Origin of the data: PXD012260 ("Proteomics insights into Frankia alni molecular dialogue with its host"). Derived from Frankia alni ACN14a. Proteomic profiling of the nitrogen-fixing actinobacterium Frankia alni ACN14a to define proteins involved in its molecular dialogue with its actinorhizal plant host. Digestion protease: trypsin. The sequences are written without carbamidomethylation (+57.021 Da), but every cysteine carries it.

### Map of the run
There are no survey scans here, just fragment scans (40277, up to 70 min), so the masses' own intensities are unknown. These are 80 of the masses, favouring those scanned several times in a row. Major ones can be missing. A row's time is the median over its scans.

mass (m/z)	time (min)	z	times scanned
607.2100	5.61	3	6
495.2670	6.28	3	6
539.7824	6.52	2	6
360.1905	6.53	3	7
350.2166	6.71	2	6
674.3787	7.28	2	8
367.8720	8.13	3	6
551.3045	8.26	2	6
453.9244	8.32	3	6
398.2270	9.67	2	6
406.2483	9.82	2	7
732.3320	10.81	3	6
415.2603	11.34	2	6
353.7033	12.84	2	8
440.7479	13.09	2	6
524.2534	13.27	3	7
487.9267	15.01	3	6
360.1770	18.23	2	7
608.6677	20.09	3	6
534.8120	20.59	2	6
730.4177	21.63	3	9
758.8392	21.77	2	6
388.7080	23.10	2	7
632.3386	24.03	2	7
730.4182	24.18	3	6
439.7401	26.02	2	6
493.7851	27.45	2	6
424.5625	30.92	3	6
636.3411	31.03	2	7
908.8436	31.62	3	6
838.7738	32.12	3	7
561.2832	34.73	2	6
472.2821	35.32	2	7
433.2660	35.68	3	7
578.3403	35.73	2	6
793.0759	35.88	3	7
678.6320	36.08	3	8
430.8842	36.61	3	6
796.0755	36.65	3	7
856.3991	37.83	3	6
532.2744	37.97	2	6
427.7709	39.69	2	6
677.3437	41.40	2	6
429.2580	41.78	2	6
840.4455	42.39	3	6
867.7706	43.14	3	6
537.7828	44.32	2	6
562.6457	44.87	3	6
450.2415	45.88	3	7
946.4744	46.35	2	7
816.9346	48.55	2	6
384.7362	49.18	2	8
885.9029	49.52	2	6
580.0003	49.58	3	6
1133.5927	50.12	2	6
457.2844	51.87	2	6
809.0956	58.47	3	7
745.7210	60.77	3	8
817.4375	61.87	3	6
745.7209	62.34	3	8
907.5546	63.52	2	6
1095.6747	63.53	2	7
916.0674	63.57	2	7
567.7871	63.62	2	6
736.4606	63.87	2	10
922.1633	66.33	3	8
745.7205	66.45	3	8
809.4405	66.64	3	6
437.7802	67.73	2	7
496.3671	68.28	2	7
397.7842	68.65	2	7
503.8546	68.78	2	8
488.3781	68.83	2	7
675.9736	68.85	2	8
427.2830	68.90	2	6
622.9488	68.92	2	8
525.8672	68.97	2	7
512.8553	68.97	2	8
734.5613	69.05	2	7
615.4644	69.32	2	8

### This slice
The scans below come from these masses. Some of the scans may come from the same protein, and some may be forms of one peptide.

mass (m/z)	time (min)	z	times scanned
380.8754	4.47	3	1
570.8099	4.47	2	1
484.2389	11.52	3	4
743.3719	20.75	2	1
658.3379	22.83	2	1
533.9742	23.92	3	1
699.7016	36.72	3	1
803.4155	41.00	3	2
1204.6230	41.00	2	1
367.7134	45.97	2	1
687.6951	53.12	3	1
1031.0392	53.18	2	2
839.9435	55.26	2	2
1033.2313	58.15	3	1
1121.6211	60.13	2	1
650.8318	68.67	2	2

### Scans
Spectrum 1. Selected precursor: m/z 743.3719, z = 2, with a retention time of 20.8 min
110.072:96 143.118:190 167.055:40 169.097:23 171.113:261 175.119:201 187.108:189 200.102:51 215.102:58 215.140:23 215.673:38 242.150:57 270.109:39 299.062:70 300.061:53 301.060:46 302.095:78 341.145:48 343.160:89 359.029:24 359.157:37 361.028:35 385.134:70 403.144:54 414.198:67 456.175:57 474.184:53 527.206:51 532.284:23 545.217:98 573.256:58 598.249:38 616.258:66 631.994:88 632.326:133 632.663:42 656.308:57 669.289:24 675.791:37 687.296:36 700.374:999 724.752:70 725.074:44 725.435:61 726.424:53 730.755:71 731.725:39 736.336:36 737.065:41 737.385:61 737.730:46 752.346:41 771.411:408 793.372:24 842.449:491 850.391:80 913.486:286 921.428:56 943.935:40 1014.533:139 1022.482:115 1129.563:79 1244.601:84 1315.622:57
Possible peptides:
* AVADDTAAAPAASGAAR [99%]
Ions assigned:
- y8, 700.374
- y10, 842.449
- y9, 771.411
- y11, 913.486
- b2, 171.113
- y1, 175.119
- a2, 143.118
- y12, 1014.533
- y13, 1129.563
- b6, 573.256
- b3, 242.150
- y15, 1315.622
- internal-ADDT, 403.144
- internal-GAA, 200.102
- internal-DTAA, 359.157
- internal-AP, 169.097
- y6, 532.284

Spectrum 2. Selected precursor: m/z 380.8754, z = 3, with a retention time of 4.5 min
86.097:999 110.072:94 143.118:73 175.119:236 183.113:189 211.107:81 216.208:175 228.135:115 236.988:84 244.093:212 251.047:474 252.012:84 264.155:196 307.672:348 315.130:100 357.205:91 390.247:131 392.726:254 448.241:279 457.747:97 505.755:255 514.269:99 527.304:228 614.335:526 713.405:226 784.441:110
Possible peptides:
* LNEAVSHSKR [99%]
Ions assigned:
- imm L/I, 86.097
- y5, 614.335
- y5^2+, 307.672
- y8-H2O^2+, 448.241
- y9-NH3^2+, 505.755
- y7^2+, 392.726
- y1, 175.119
- y4, 527.304
- y6, 713.405
- internal-NE, 244.093
- y4^2+, 264.155
- y3, 390.247
- b2, 228.135
- y7, 784.441
- internal-NEA, 315.130
- y9^2+, 514.269
- imm H, 110.072
- y6^2+, 357.205
- b2-NH3, 211.107

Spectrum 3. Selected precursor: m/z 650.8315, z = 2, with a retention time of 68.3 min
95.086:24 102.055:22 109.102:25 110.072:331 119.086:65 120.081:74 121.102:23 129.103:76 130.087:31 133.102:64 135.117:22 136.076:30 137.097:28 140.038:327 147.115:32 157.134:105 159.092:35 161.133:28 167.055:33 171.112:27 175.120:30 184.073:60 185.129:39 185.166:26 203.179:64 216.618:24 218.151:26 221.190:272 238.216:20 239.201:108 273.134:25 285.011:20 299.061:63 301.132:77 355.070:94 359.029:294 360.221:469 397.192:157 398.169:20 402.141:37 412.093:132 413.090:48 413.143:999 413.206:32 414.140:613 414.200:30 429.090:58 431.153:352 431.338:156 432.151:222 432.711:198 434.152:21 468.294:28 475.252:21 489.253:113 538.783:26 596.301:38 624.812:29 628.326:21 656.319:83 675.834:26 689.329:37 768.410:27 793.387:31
Possible peptides: no reliable match

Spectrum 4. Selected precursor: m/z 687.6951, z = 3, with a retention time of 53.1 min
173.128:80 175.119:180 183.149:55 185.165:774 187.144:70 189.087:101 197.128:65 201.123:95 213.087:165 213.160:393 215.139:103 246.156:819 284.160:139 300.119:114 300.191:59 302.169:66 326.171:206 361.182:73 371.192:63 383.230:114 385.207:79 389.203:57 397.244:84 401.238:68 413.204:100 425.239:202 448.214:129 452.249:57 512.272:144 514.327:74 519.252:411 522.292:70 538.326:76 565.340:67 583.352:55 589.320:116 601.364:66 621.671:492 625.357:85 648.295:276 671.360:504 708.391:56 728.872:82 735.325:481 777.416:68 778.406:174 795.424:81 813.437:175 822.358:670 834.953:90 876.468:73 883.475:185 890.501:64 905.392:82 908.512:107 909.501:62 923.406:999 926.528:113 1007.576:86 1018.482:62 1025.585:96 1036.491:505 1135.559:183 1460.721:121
Possible peptides:
* VISTLSPDIVITSSEASDAR [99%]
Ions assigned:
- y9, 923.406
- y2, 246.156
- a2, 185.165
- y8, 822.358
- y10, 1036.491
- y7, 735.325
- y5, 519.252
- b2, 213.160
- y6, 648.295
- internal-PDI, 326.171
- internal-PDIV, 425.239
- y11, 1135.559
- y1, 175.119
- b8, 813.437
- internal-PD, 213.087
- internal-IST-H2O, 284.160
- y4, 448.214
- y14, 1460.721
- b4-H2O, 383.230
- internal-SPD, 300.119
- b9, 926.528
- b9-H2O, 908.512
- internal-TL, 215.139
- internal-ST, 189.087
- internal-LSPD, 413.204
- b10, 1025.585
- internal-IS, 201.123
- b10-H2O, 1007.576
- y9-H2O, 905.392
- b8-H2O, 795.424
- internal-IS-CO, 173.128
- internal-PDIVI, 538.326
- b5, 514.327
- y3, 361.182
- internal-TL-CO, 187.144
- b4, 401.238
- internal-IST, 302.169
- internal-TL-H2O, 197.128
- y10-H2O, 1018.482
- b3, 300.191
- internal-STLS, 389.203

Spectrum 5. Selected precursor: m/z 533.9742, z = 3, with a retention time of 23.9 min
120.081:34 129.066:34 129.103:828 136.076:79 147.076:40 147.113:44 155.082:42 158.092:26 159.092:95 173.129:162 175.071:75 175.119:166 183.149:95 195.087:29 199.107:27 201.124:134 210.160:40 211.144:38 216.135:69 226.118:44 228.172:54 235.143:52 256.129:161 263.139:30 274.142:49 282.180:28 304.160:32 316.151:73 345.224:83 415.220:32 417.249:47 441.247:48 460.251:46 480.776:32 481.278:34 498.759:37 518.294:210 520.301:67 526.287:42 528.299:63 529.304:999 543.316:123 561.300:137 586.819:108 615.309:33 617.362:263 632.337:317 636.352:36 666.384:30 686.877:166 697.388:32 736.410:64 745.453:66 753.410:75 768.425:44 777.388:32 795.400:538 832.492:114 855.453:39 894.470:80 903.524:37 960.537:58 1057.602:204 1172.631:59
Possible peptides:
* KVTVDPGASKVTIER [99%]
Ions assigned:
- y10^2+, 529.304
- y5, 617.362
- y4, 518.294
- y10, 1057.602
- y1, 175.119
- y13^2+, 686.877
- internal-VT-CO, 173.129
- internal-VT, 201.124
- b5, 543.316
- y7, 832.492
- y11^2+, 586.819
- internal-TVD, 316.151
- internal-SK, 216.135
- y10-H2O^2+, 520.301
- y6, 745.453
- y14^2+, 736.410
- prec-NH3^3+, 528.299
- y11, 1172.631
- y9, 960.537
- b2, 228.172
- internal-PGASK, 441.247
- y3, 417.249
- b8, 768.425
- internal-PGA, 226.118
- internal-PG, 155.082
- b5-NH3, 526.287
- b2-H2O, 210.160
- b9, 855.453
- b2-NH3, 211.144
- y8, 903.524
- y12^2+, 636.352
- y9^2+ 13C, 481.278
- internal-GA, 129.066
- y2, 304.160
- b7, 697.388
- internal-VTVD, 415.220
- y9^2+, 480.776
- y1-NH3, 158.092
Likely also present: SSVYATDVAR/2 at m/z 534.77, with b2 175.071, b3 274.142, y3 345.224, y4 460.251, y5 561.300, y6 632.337, y7 795.400, y8 894.470

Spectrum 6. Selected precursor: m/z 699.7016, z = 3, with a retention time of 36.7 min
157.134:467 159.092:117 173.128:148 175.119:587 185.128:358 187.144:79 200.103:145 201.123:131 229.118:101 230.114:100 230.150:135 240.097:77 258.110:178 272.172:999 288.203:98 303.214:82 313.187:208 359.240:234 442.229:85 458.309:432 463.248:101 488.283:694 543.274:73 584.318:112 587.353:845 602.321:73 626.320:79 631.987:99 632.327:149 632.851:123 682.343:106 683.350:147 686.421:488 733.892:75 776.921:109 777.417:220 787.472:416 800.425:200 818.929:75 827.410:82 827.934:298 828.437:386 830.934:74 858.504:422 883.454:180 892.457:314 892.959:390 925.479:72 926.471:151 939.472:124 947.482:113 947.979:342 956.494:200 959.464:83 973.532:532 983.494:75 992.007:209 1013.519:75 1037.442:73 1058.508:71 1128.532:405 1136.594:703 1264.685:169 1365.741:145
Possible peptides:
* LAQETSTTKYDATVEVAIR via the M+1 peak [90%]
Ions assigned:
- y5, 587.353
- y10, 1136.594
- y1, 175.119
- y9, 973.532
- y6, 686.421
- a2, 157.134
- y4, 458.309
- y8, 858.504
- y7, 787.472
- y16^2+ 13C, 892.959
- y15^2+ 13C, 828.437
- b2, 185.128
- y17-NH3^2+, 947.979
- y16^2+, 892.457
- y15^2+, 827.934
- y3, 359.240
- y14^2+, 777.417
- y18^2+, 992.007
- b3, 313.187
- y17^2+, 956.494
- y16-H2O^2+, 883.454
- internal-QE, 258.110
- y11, 1264.685
- internal-TV-CO, 173.128
- internal-AQ, 200.103
- y12, 1365.741
- internal-TK, 230.150
- internal-TV, 201.123
- y11^2+, 632.851
- y17-H2O^2+, 947.482
- internal-VE, 229.118
- internal-QE-CO, 230.114
- y2, 288.203
- b4, 442.229
- internal-QE-H2O, 240.097
- y13^2+, 733.892
- y18-NH3^2+, 983.494
- y15-H2O^2+, 818.929
- b5, 543.274

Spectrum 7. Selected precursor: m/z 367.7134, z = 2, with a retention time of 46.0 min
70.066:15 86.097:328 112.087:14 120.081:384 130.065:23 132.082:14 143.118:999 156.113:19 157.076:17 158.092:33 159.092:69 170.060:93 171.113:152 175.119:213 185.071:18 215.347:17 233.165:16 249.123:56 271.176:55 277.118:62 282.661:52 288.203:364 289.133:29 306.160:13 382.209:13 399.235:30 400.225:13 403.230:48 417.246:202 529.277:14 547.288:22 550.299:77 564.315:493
Possible peptides: unidentified

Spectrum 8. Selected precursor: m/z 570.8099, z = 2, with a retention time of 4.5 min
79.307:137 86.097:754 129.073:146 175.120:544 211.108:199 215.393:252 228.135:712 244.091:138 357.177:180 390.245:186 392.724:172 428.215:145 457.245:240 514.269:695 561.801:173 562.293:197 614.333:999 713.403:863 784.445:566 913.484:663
Same neutral mass as scan 2, at another charge and at about the same time. The peaks in common include that scan's b2, y1, y3, y5, y6, y7, y7^2+ and y9^2+.
Possible peptides:
* LNEAVSHSKR [99%]
Ions assigned:
- y5, 614.333
- y6, 713.403
- imm L/I, 86.097
- b2, 228.135
- y9^2+, 514.269
- y8, 913.484
- y7, 784.445
- y1, 175.120
- y8^2+, 457.245
- b2-NH3, 211.108
- prec-NH3^2+, 562.293
- y3, 390.245
- b3, 357.177
- prec-H2O^2+, 561.801
- y7^2+, 392.724
- b4, 428.215
- internal-NE, 244.091

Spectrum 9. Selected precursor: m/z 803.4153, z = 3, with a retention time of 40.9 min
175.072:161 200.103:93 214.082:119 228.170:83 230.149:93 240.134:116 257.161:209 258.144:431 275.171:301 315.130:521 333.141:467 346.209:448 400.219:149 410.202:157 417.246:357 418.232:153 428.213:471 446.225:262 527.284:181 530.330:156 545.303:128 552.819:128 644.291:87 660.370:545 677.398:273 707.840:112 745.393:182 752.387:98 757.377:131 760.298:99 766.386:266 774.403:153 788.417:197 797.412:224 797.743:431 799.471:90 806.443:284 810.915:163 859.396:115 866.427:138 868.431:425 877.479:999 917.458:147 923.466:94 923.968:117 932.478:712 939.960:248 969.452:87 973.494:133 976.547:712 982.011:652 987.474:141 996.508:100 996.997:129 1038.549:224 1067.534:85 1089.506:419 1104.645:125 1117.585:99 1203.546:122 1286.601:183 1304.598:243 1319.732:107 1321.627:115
Possible peptides:
* SSGTIVKDEGDGGTKVAEFLAAQK [99%]
Ions assigned:
- y8, 877.479
- y18^2+, 932.478
- y9, 976.547
- y19^2+, 982.011
- y13^2+, 660.370
- b4-H2O, 315.130
- b5-H2O, 428.213
- b4, 333.141
- y3, 346.209
- prec-NH3^3+, 797.743
- y2-NH3, 258.144
- y17^2+, 868.431
- b11, 1089.506
- y4, 417.246
- y2, 275.171
- y7, 806.443
- y6, 677.398
- b16^2+, 766.386
- b5, 446.225
- b19^2+, 939.960
- b14, 1304.598
- prec-H2O^3+, 797.412
- y20^2+, 1038.549
- y2-H2O, 257.161
- b8, 788.417
- y22^3+, 745.393
- b6-H2O, 527.284
- y16^2+, 810.915
- b2, 175.072
- y5, 530.330
- a5, 418.232
- y23^3+, 774.403
- y4-NH3, 400.219
- b9, 917.458
- b18^2+, 866.427
- y19-NH3^2+, 973.494
- b16-H2O^2+, 757.377
- y10^2+, 552.819
- y10, 1104.645
- b13, 1203.546
- b3-H2O, 214.082
- y18-NH3^2+, 923.968
- b15-H2O^2+, 707.840
- y13, 1319.732
- b20^2+, 996.508
- y22^2+, 1117.585
- y18-H2O^2+, 923.466
- internal-TK, 230.149
- internal-AQ, 200.103
- b14-NH3^2+, 644.291
- b22^2+, 1067.534
- internal-VK, 228.170

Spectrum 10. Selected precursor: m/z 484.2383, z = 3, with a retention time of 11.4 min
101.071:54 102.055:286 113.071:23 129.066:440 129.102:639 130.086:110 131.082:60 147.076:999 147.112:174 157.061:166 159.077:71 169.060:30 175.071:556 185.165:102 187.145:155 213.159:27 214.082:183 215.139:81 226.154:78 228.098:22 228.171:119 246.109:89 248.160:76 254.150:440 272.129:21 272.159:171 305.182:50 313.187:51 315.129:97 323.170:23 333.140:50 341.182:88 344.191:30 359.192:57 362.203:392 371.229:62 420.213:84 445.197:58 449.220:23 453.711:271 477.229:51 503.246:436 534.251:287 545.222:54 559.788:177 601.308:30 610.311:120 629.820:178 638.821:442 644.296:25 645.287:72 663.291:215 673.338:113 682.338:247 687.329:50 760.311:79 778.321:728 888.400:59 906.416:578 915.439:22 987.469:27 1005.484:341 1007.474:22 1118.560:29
Compared with scan 9, this peptide measures about 957.53 Da lighter. Recurring here: scan 9's b2 and b4. Shifted by that mass, divided by the ion's charge: scan 9's y10 to 147.112 (y1 here), y13 to 362.203 (y4 here), y18^2+ to 453.711 (y9^2+ here), y19^2+ to 503.246 (y10^2+ here), y20^2+ to 559.788 (y11^2+ here).
Possible peptides:
* SSGTIVKDEGDGGTK [99%]
Ions assigned:
- a2, 147.076
- y8, 778.321
- y1-H2O, 129.102
- y9, 906.416
- b2, 175.071
- y13^2+, 638.821
- internal-GTI-H2O, 254.150
- y10^2+, 503.246
- y4, 362.203
- y10, 1005.484
- y6, 534.251
- imm E, 102.055
- y9^2+, 453.711
- y14^2+, 682.338
- y7, 663.291
- b3-H2O, 214.082
- y13-H2O^2+, 629.820
- y11^2+, 559.788
- y1, 147.112
- internal-GTI, 272.159
- b2-H2O, 157.061
- internal-TI-CO, 187.145
- y12^2+, 610.311
- internal-VK, 228.171
- y14-H2O^2+, 673.338
- y1-NH3, 130.086
- internal-IV-CO, 185.165
- b4-H2O, 315.129
- internal-SGT, 246.109
- internal-TI, 215.139
- y8-H2O, 760.311
- y2, 248.160
- y7-H2O, 645.287
- internal-GT, 159.077
- internal-GTIV, 371.229
- internal-GT-CO, 131.082
- y9-H2O, 888.400
- y9-NH3^2+, 445.197
- internal-SGTI, 359.192
- y5, 477.229
- b4, 333.140
- y3, 305.182
- y4-H2O, 344.191
- y12-H2O^2+, 601.308
- y11, 1118.560
- y10-H2O, 987.469
- internal-IV, 213.159
- internal-SGT-H2O, 228.098

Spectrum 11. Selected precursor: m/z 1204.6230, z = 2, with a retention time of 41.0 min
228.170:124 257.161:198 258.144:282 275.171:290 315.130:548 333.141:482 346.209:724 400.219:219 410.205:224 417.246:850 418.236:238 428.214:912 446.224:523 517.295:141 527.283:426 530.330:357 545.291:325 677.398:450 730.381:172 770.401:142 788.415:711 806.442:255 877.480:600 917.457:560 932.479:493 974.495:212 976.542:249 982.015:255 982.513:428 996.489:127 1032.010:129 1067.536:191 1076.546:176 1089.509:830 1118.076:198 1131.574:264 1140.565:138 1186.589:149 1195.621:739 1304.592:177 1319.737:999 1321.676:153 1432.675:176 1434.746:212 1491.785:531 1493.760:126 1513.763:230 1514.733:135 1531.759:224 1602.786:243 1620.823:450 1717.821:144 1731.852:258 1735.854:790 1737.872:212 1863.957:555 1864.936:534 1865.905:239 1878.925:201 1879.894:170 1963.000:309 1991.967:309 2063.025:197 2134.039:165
Same neutral mass as scan 9, at another charge and at about the same time. The peaks in common include scan 9's y5, y6, y7, y8, y9, y13, y18^2+ and y19^2+.
Possible peptides:
* SSGTIVKDEGDGGTKVAEFLAAQK [99%]
Ions assigned:
- y13, 1319.737
- b5-H2O, 428.214
- y4, 417.246
- b11, 1089.509
- y17, 1735.854
- prec-H2O^2+, 1195.621
- y3, 346.209
- b8, 788.415
- y8, 877.480
- b9, 917.457
- y18, 1863.957
- b4-H2O, 315.130
- y15, 1491.785
- b5, 446.224
- y18^2+, 932.479
- b4, 333.141
- y16, 1620.823
- y6, 677.398
- y19^2+ 13C, 982.513
- b6-H2O, 527.283
- y5, 530.330
- b6, 545.291
- y19, 1963.000
- b20, 1991.967
- y2, 275.171
- y2-NH3, 258.144
- b23^2+, 1131.574
- b18, 1731.852
- y19^2+, 982.015
- y7, 806.442
- y9, 976.542
- b17, 1602.786
- b16-H2O, 1513.763
- b16, 1531.759
- y4-NH3, 400.219
- b10, 974.495
- y14, 1434.746
- b19, 1878.925
- y2-H2O, 257.161
- b21, 2063.025
- b22^2+, 1067.536
- b14, 1304.592
- b15, 1432.675
- b22, 2134.039
- y17-H2O, 1717.821
- b8-H2O, 770.401
- a6, 517.295
- b16-NH3, 1514.733
- b21^2+, 1032.010
- b20^2+, 996.489
- internal-VK, 228.170

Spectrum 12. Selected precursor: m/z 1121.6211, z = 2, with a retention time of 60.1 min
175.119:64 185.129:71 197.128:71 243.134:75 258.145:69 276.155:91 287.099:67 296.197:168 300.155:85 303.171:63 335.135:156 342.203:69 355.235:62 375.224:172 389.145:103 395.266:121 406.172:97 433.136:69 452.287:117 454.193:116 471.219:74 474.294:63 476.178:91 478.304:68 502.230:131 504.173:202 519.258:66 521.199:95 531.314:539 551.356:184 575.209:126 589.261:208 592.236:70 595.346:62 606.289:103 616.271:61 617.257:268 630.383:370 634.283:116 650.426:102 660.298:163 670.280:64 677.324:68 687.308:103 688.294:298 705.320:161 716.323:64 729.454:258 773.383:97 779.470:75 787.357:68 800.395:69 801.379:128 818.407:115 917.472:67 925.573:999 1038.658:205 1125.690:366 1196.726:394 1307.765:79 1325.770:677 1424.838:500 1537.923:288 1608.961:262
Possible peptides:
* LADNGYALVEASLPVVVGVVEK [99%]
Ions assigned:
- y9, 925.573
- y13, 1325.770
- y5, 531.314
- y14, 1424.838
- y12, 1196.726
- y6, 630.383
- y11, 1125.690
- b7-NH3, 688.294
- y15, 1537.923
- b6-NH3, 617.257
- y16, 1608.961
- y7, 729.454
- y10, 1038.658
- internal-PVVVGV, 551.356
- y3, 375.224
- internal-PVV, 296.197
- b7, 705.320
- internal-NGY, 335.135
- b8-NH3, 801.379
- internal-PVVV, 395.266
- internal-PVVVG, 452.287
- b6, 634.283
- b5-NH3, 454.193
- b8, 818.407
- b7-H2O, 687.308
- a6, 606.289
- internal-NGYA, 406.172
- y2, 276.155
- b3, 300.155
- y13-H2O, 1307.765
- b5, 471.219
- internal-PV, 197.128
- b2, 185.129
- internal-LVE, 342.203
- b8-H2O, 800.395
- y2-H2O, 258.145
- a7, 677.324
- b9, 917.472
- internal-DNG, 287.099
- y4, 474.294
- internal-VVVG, 355.235
- b6-H2O, 616.271

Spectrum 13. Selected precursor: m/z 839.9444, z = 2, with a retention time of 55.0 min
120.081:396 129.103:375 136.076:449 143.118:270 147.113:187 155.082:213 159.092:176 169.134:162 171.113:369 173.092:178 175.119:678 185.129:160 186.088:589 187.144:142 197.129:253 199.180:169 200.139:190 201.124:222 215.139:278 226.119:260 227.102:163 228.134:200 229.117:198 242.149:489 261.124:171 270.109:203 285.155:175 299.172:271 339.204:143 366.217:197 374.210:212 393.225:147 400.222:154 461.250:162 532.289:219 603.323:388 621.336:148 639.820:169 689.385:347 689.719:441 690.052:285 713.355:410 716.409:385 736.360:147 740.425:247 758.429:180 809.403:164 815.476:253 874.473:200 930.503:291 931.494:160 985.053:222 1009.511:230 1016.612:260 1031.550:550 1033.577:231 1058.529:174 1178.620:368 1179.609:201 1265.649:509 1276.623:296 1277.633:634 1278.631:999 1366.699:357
Possible peptides:
* GLAATSFTDVLAASGAAR [99%]
Ions assigned:
- y1, 175.119
- y11, 1031.550
- y13, 1265.649
- b3, 242.149
- imm F, 120.081
- y7, 603.323
- y8, 716.409
- b2, 171.113
- y12, 1178.620
- y14, 1366.699
- y10, 930.503
- a2, 143.118
- y9, 815.476
- y6, 532.289
- y5, 461.250

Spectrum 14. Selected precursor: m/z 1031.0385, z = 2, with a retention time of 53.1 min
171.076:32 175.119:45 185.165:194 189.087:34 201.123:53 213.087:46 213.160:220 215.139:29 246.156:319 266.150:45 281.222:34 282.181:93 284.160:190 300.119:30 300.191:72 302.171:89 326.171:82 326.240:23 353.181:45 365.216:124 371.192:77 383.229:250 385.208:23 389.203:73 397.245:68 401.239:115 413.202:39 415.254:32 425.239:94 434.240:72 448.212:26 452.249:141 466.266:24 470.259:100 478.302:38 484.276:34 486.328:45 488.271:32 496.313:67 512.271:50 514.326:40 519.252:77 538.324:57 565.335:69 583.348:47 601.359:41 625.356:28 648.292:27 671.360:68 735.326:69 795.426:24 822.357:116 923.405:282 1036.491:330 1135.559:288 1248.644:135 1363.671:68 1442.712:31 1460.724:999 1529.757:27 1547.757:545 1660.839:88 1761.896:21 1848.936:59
Same neutral mass as scan 4, in a different charge state and at about the same time. Recurring here: that scan's y5, y6, y7, y8, y9, y10, y11 and y14.
Possible peptides:
* VISTLSPDIVITSSEASDAR [99%]
Ions assigned:
- y14, 1460.724
- y15, 1547.757
- y10, 1036.491
- y2, 246.156
- y11, 1135.559
- y9, 923.405
- b4-H2O, 383.229
- b2, 213.160
- a2, 185.165
- internal-IST-H2O, 284.160
- y12, 1248.644
- y8, 822.357
- b4, 401.239
- internal-PDIV, 425.239
- b3-H2O, 282.181
- internal-IST, 302.171
- y16, 1660.839
- internal-PDI, 326.171
- y5, 519.252
- internal-STLS, 389.203
- b3, 300.191
- y7, 735.326
- y13, 1363.671
- b5-H2O, 496.313
- internal-PDIVI, 538.324
- internal-IS, 201.123
- b6-H2O, 583.348
- internal-PD, 213.087
- y1, 175.119
- a5, 486.328
- b6, 601.359
- b5, 514.326
- internal-LSPD, 413.202
- internal-ST, 189.087
- internal-ST-H2O, 171.076
- internal-ISTL, 415.254
- y14-H2O, 1442.712
- internal-SPD, 300.119
- internal-TL, 215.139
- y6, 648.292
- y15-H2O, 1529.757
- y4, 448.212
- b8-H2O, 795.426
- y17, 1761.896

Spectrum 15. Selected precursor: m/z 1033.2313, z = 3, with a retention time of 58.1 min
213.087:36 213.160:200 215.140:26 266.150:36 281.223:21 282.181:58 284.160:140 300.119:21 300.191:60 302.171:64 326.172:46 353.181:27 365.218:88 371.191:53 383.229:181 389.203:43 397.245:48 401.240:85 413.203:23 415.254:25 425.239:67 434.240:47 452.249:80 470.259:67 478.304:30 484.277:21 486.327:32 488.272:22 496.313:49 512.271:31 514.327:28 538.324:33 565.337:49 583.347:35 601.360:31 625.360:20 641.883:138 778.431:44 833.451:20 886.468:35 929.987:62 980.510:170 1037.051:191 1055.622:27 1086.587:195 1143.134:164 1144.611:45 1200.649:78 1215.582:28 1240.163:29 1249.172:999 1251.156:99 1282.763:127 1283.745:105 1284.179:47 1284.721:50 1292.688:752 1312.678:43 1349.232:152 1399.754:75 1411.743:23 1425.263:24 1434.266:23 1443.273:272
Against scan 4, the neutral mass is about 1036.61 Da heavier. Recurring here: that scan's b2, b3, b4 and b5. Moved by the same mass: scan 4's y2 to 1282.763 (y13 here).
Possible peptides:
* VISTLSPDIVITSSEASDARGGVIGALLAER [99%]
Ions assigned:
- b26^2+, 1249.172
- y26^2+, 1292.688
- y29^2+, 1443.273
- b2, 213.160
- y22^2+, 1086.587
- y21^2+, 1037.051
- b4-H2O, 383.229
- y20^2+, 980.510
- y23^2+, 1143.134
- y27^2+, 1349.232
- internal-IST-H2O, 284.160
- y13^2+, 641.883
- y13, 1282.763
- y7^2+, 365.218
- b4, 401.240
- y24^2+, 1200.649
- y28^2+, 1399.754
- internal-PDIV, 425.239
- internal-IST, 302.171
- y19^2+, 929.987
- b3, 300.191
- b3-H2O, 282.181
- b5-H2O, 496.313
- y26-NH3^2+, 1284.179
- internal-PDI, 326.172
- y16^2+, 778.431
- internal-STLS, 389.203
- internal-PD, 213.087
- y18^2+, 886.468
- b6-H2O, 583.347
- internal-PDIVI, 538.324
- a5, 486.327
- b6, 601.360
- b26-H2O^2+, 1240.163
- b5, 514.327
- y11, 1055.622
- internal-TL, 215.140
- internal-ISTL, 415.254
- internal-LSPD, 413.203
- y29-H2O^2+, 1434.266
- internal-SPD, 300.119

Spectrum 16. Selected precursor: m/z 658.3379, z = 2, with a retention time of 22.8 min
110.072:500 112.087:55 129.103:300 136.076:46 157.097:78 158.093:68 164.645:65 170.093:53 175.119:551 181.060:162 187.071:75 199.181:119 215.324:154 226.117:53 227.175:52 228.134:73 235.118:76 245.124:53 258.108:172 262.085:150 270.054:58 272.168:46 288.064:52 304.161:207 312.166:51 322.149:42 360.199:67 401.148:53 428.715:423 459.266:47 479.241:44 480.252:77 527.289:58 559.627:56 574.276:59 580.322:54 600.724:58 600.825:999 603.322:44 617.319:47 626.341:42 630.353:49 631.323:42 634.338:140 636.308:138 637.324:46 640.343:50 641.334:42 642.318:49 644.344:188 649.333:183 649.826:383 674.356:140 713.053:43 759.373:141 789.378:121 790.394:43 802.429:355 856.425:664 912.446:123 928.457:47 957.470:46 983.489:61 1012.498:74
Possible peptides:
* DAALRDAAQAASR [99%]
Ions assigned:
- y12^2+, 600.825
- y1, 175.119
- prec-NH3^2+, 649.826
- prec-H2O^2+, 649.333
- b3, 258.108
- y7, 674.356
- b9, 912.446
- y8, 789.378
- b2, 187.071
- y1-NH3, 158.093
- b10, 983.489
- b5, 527.289
- imm R-NH3, 112.087
- y2-NH3, 245.124
- b6, 642.318
- y9-NH3, 928.457
- y6, 603.322

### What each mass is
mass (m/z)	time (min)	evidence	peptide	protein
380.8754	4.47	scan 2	LNEAVSHSKR	TIR domain-containing protein (Q0RSJ2)
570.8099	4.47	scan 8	LNEAVSHSKR	TIR domain-containing protein (Q0RSJ2)
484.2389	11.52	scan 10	SSGTIVKDEGDGGTK	fixA
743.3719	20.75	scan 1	AVADDTAAAPAASGAAR	TIR domain-containing protein (Q0RSJ2)
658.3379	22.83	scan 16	DAALRDAAQAASR	TIR domain-containing protein (Q0RSJ2)
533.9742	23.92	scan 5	KVTVDPGASKVTIER	fixA
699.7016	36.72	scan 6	LAQETSTTKYDATVEVAIR via the M+1 peak	rplA
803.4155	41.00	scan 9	SSGTIVKDEGDGGTKVAEFLAAQK	fixA
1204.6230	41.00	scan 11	SSGTIVKDEGDGGTKVAEFLAAQK	fixA
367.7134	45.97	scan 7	unknown	-
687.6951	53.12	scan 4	VISTLSPDIVITSSEASDAR	fixA
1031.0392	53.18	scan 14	VISTLSPDIVITSSEASDAR	fixA
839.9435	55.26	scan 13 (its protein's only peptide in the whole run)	GLAATSFTDVLAASGAAR	TetR-family transcriptional regulator (Q0RC37) (rests on one peptide)
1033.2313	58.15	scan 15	VISTLSPDIVITSSEASDARGGVIGALLAER	fixA
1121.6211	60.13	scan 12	LADNGYALVEASLPVVVGVVEK	fixA
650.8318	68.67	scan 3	unknown	-

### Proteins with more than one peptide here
- Scans 1, 2, 8 and 16: 3 peptides of TIR domain-containing protein (FRAAL0801, Q0RSJ2). These scans cover residues 252-268, 280-292 and 447-456 of its 553 residues.
- Scans 4, 5, 9, 10, 11, 12, 14 and 15: 6 peptides of Electron transfer flavoprotein subunit beta (fixA, Q0RDG6). These scans cover residues 105-135, 146-182 and 236-259 of its 261 residues.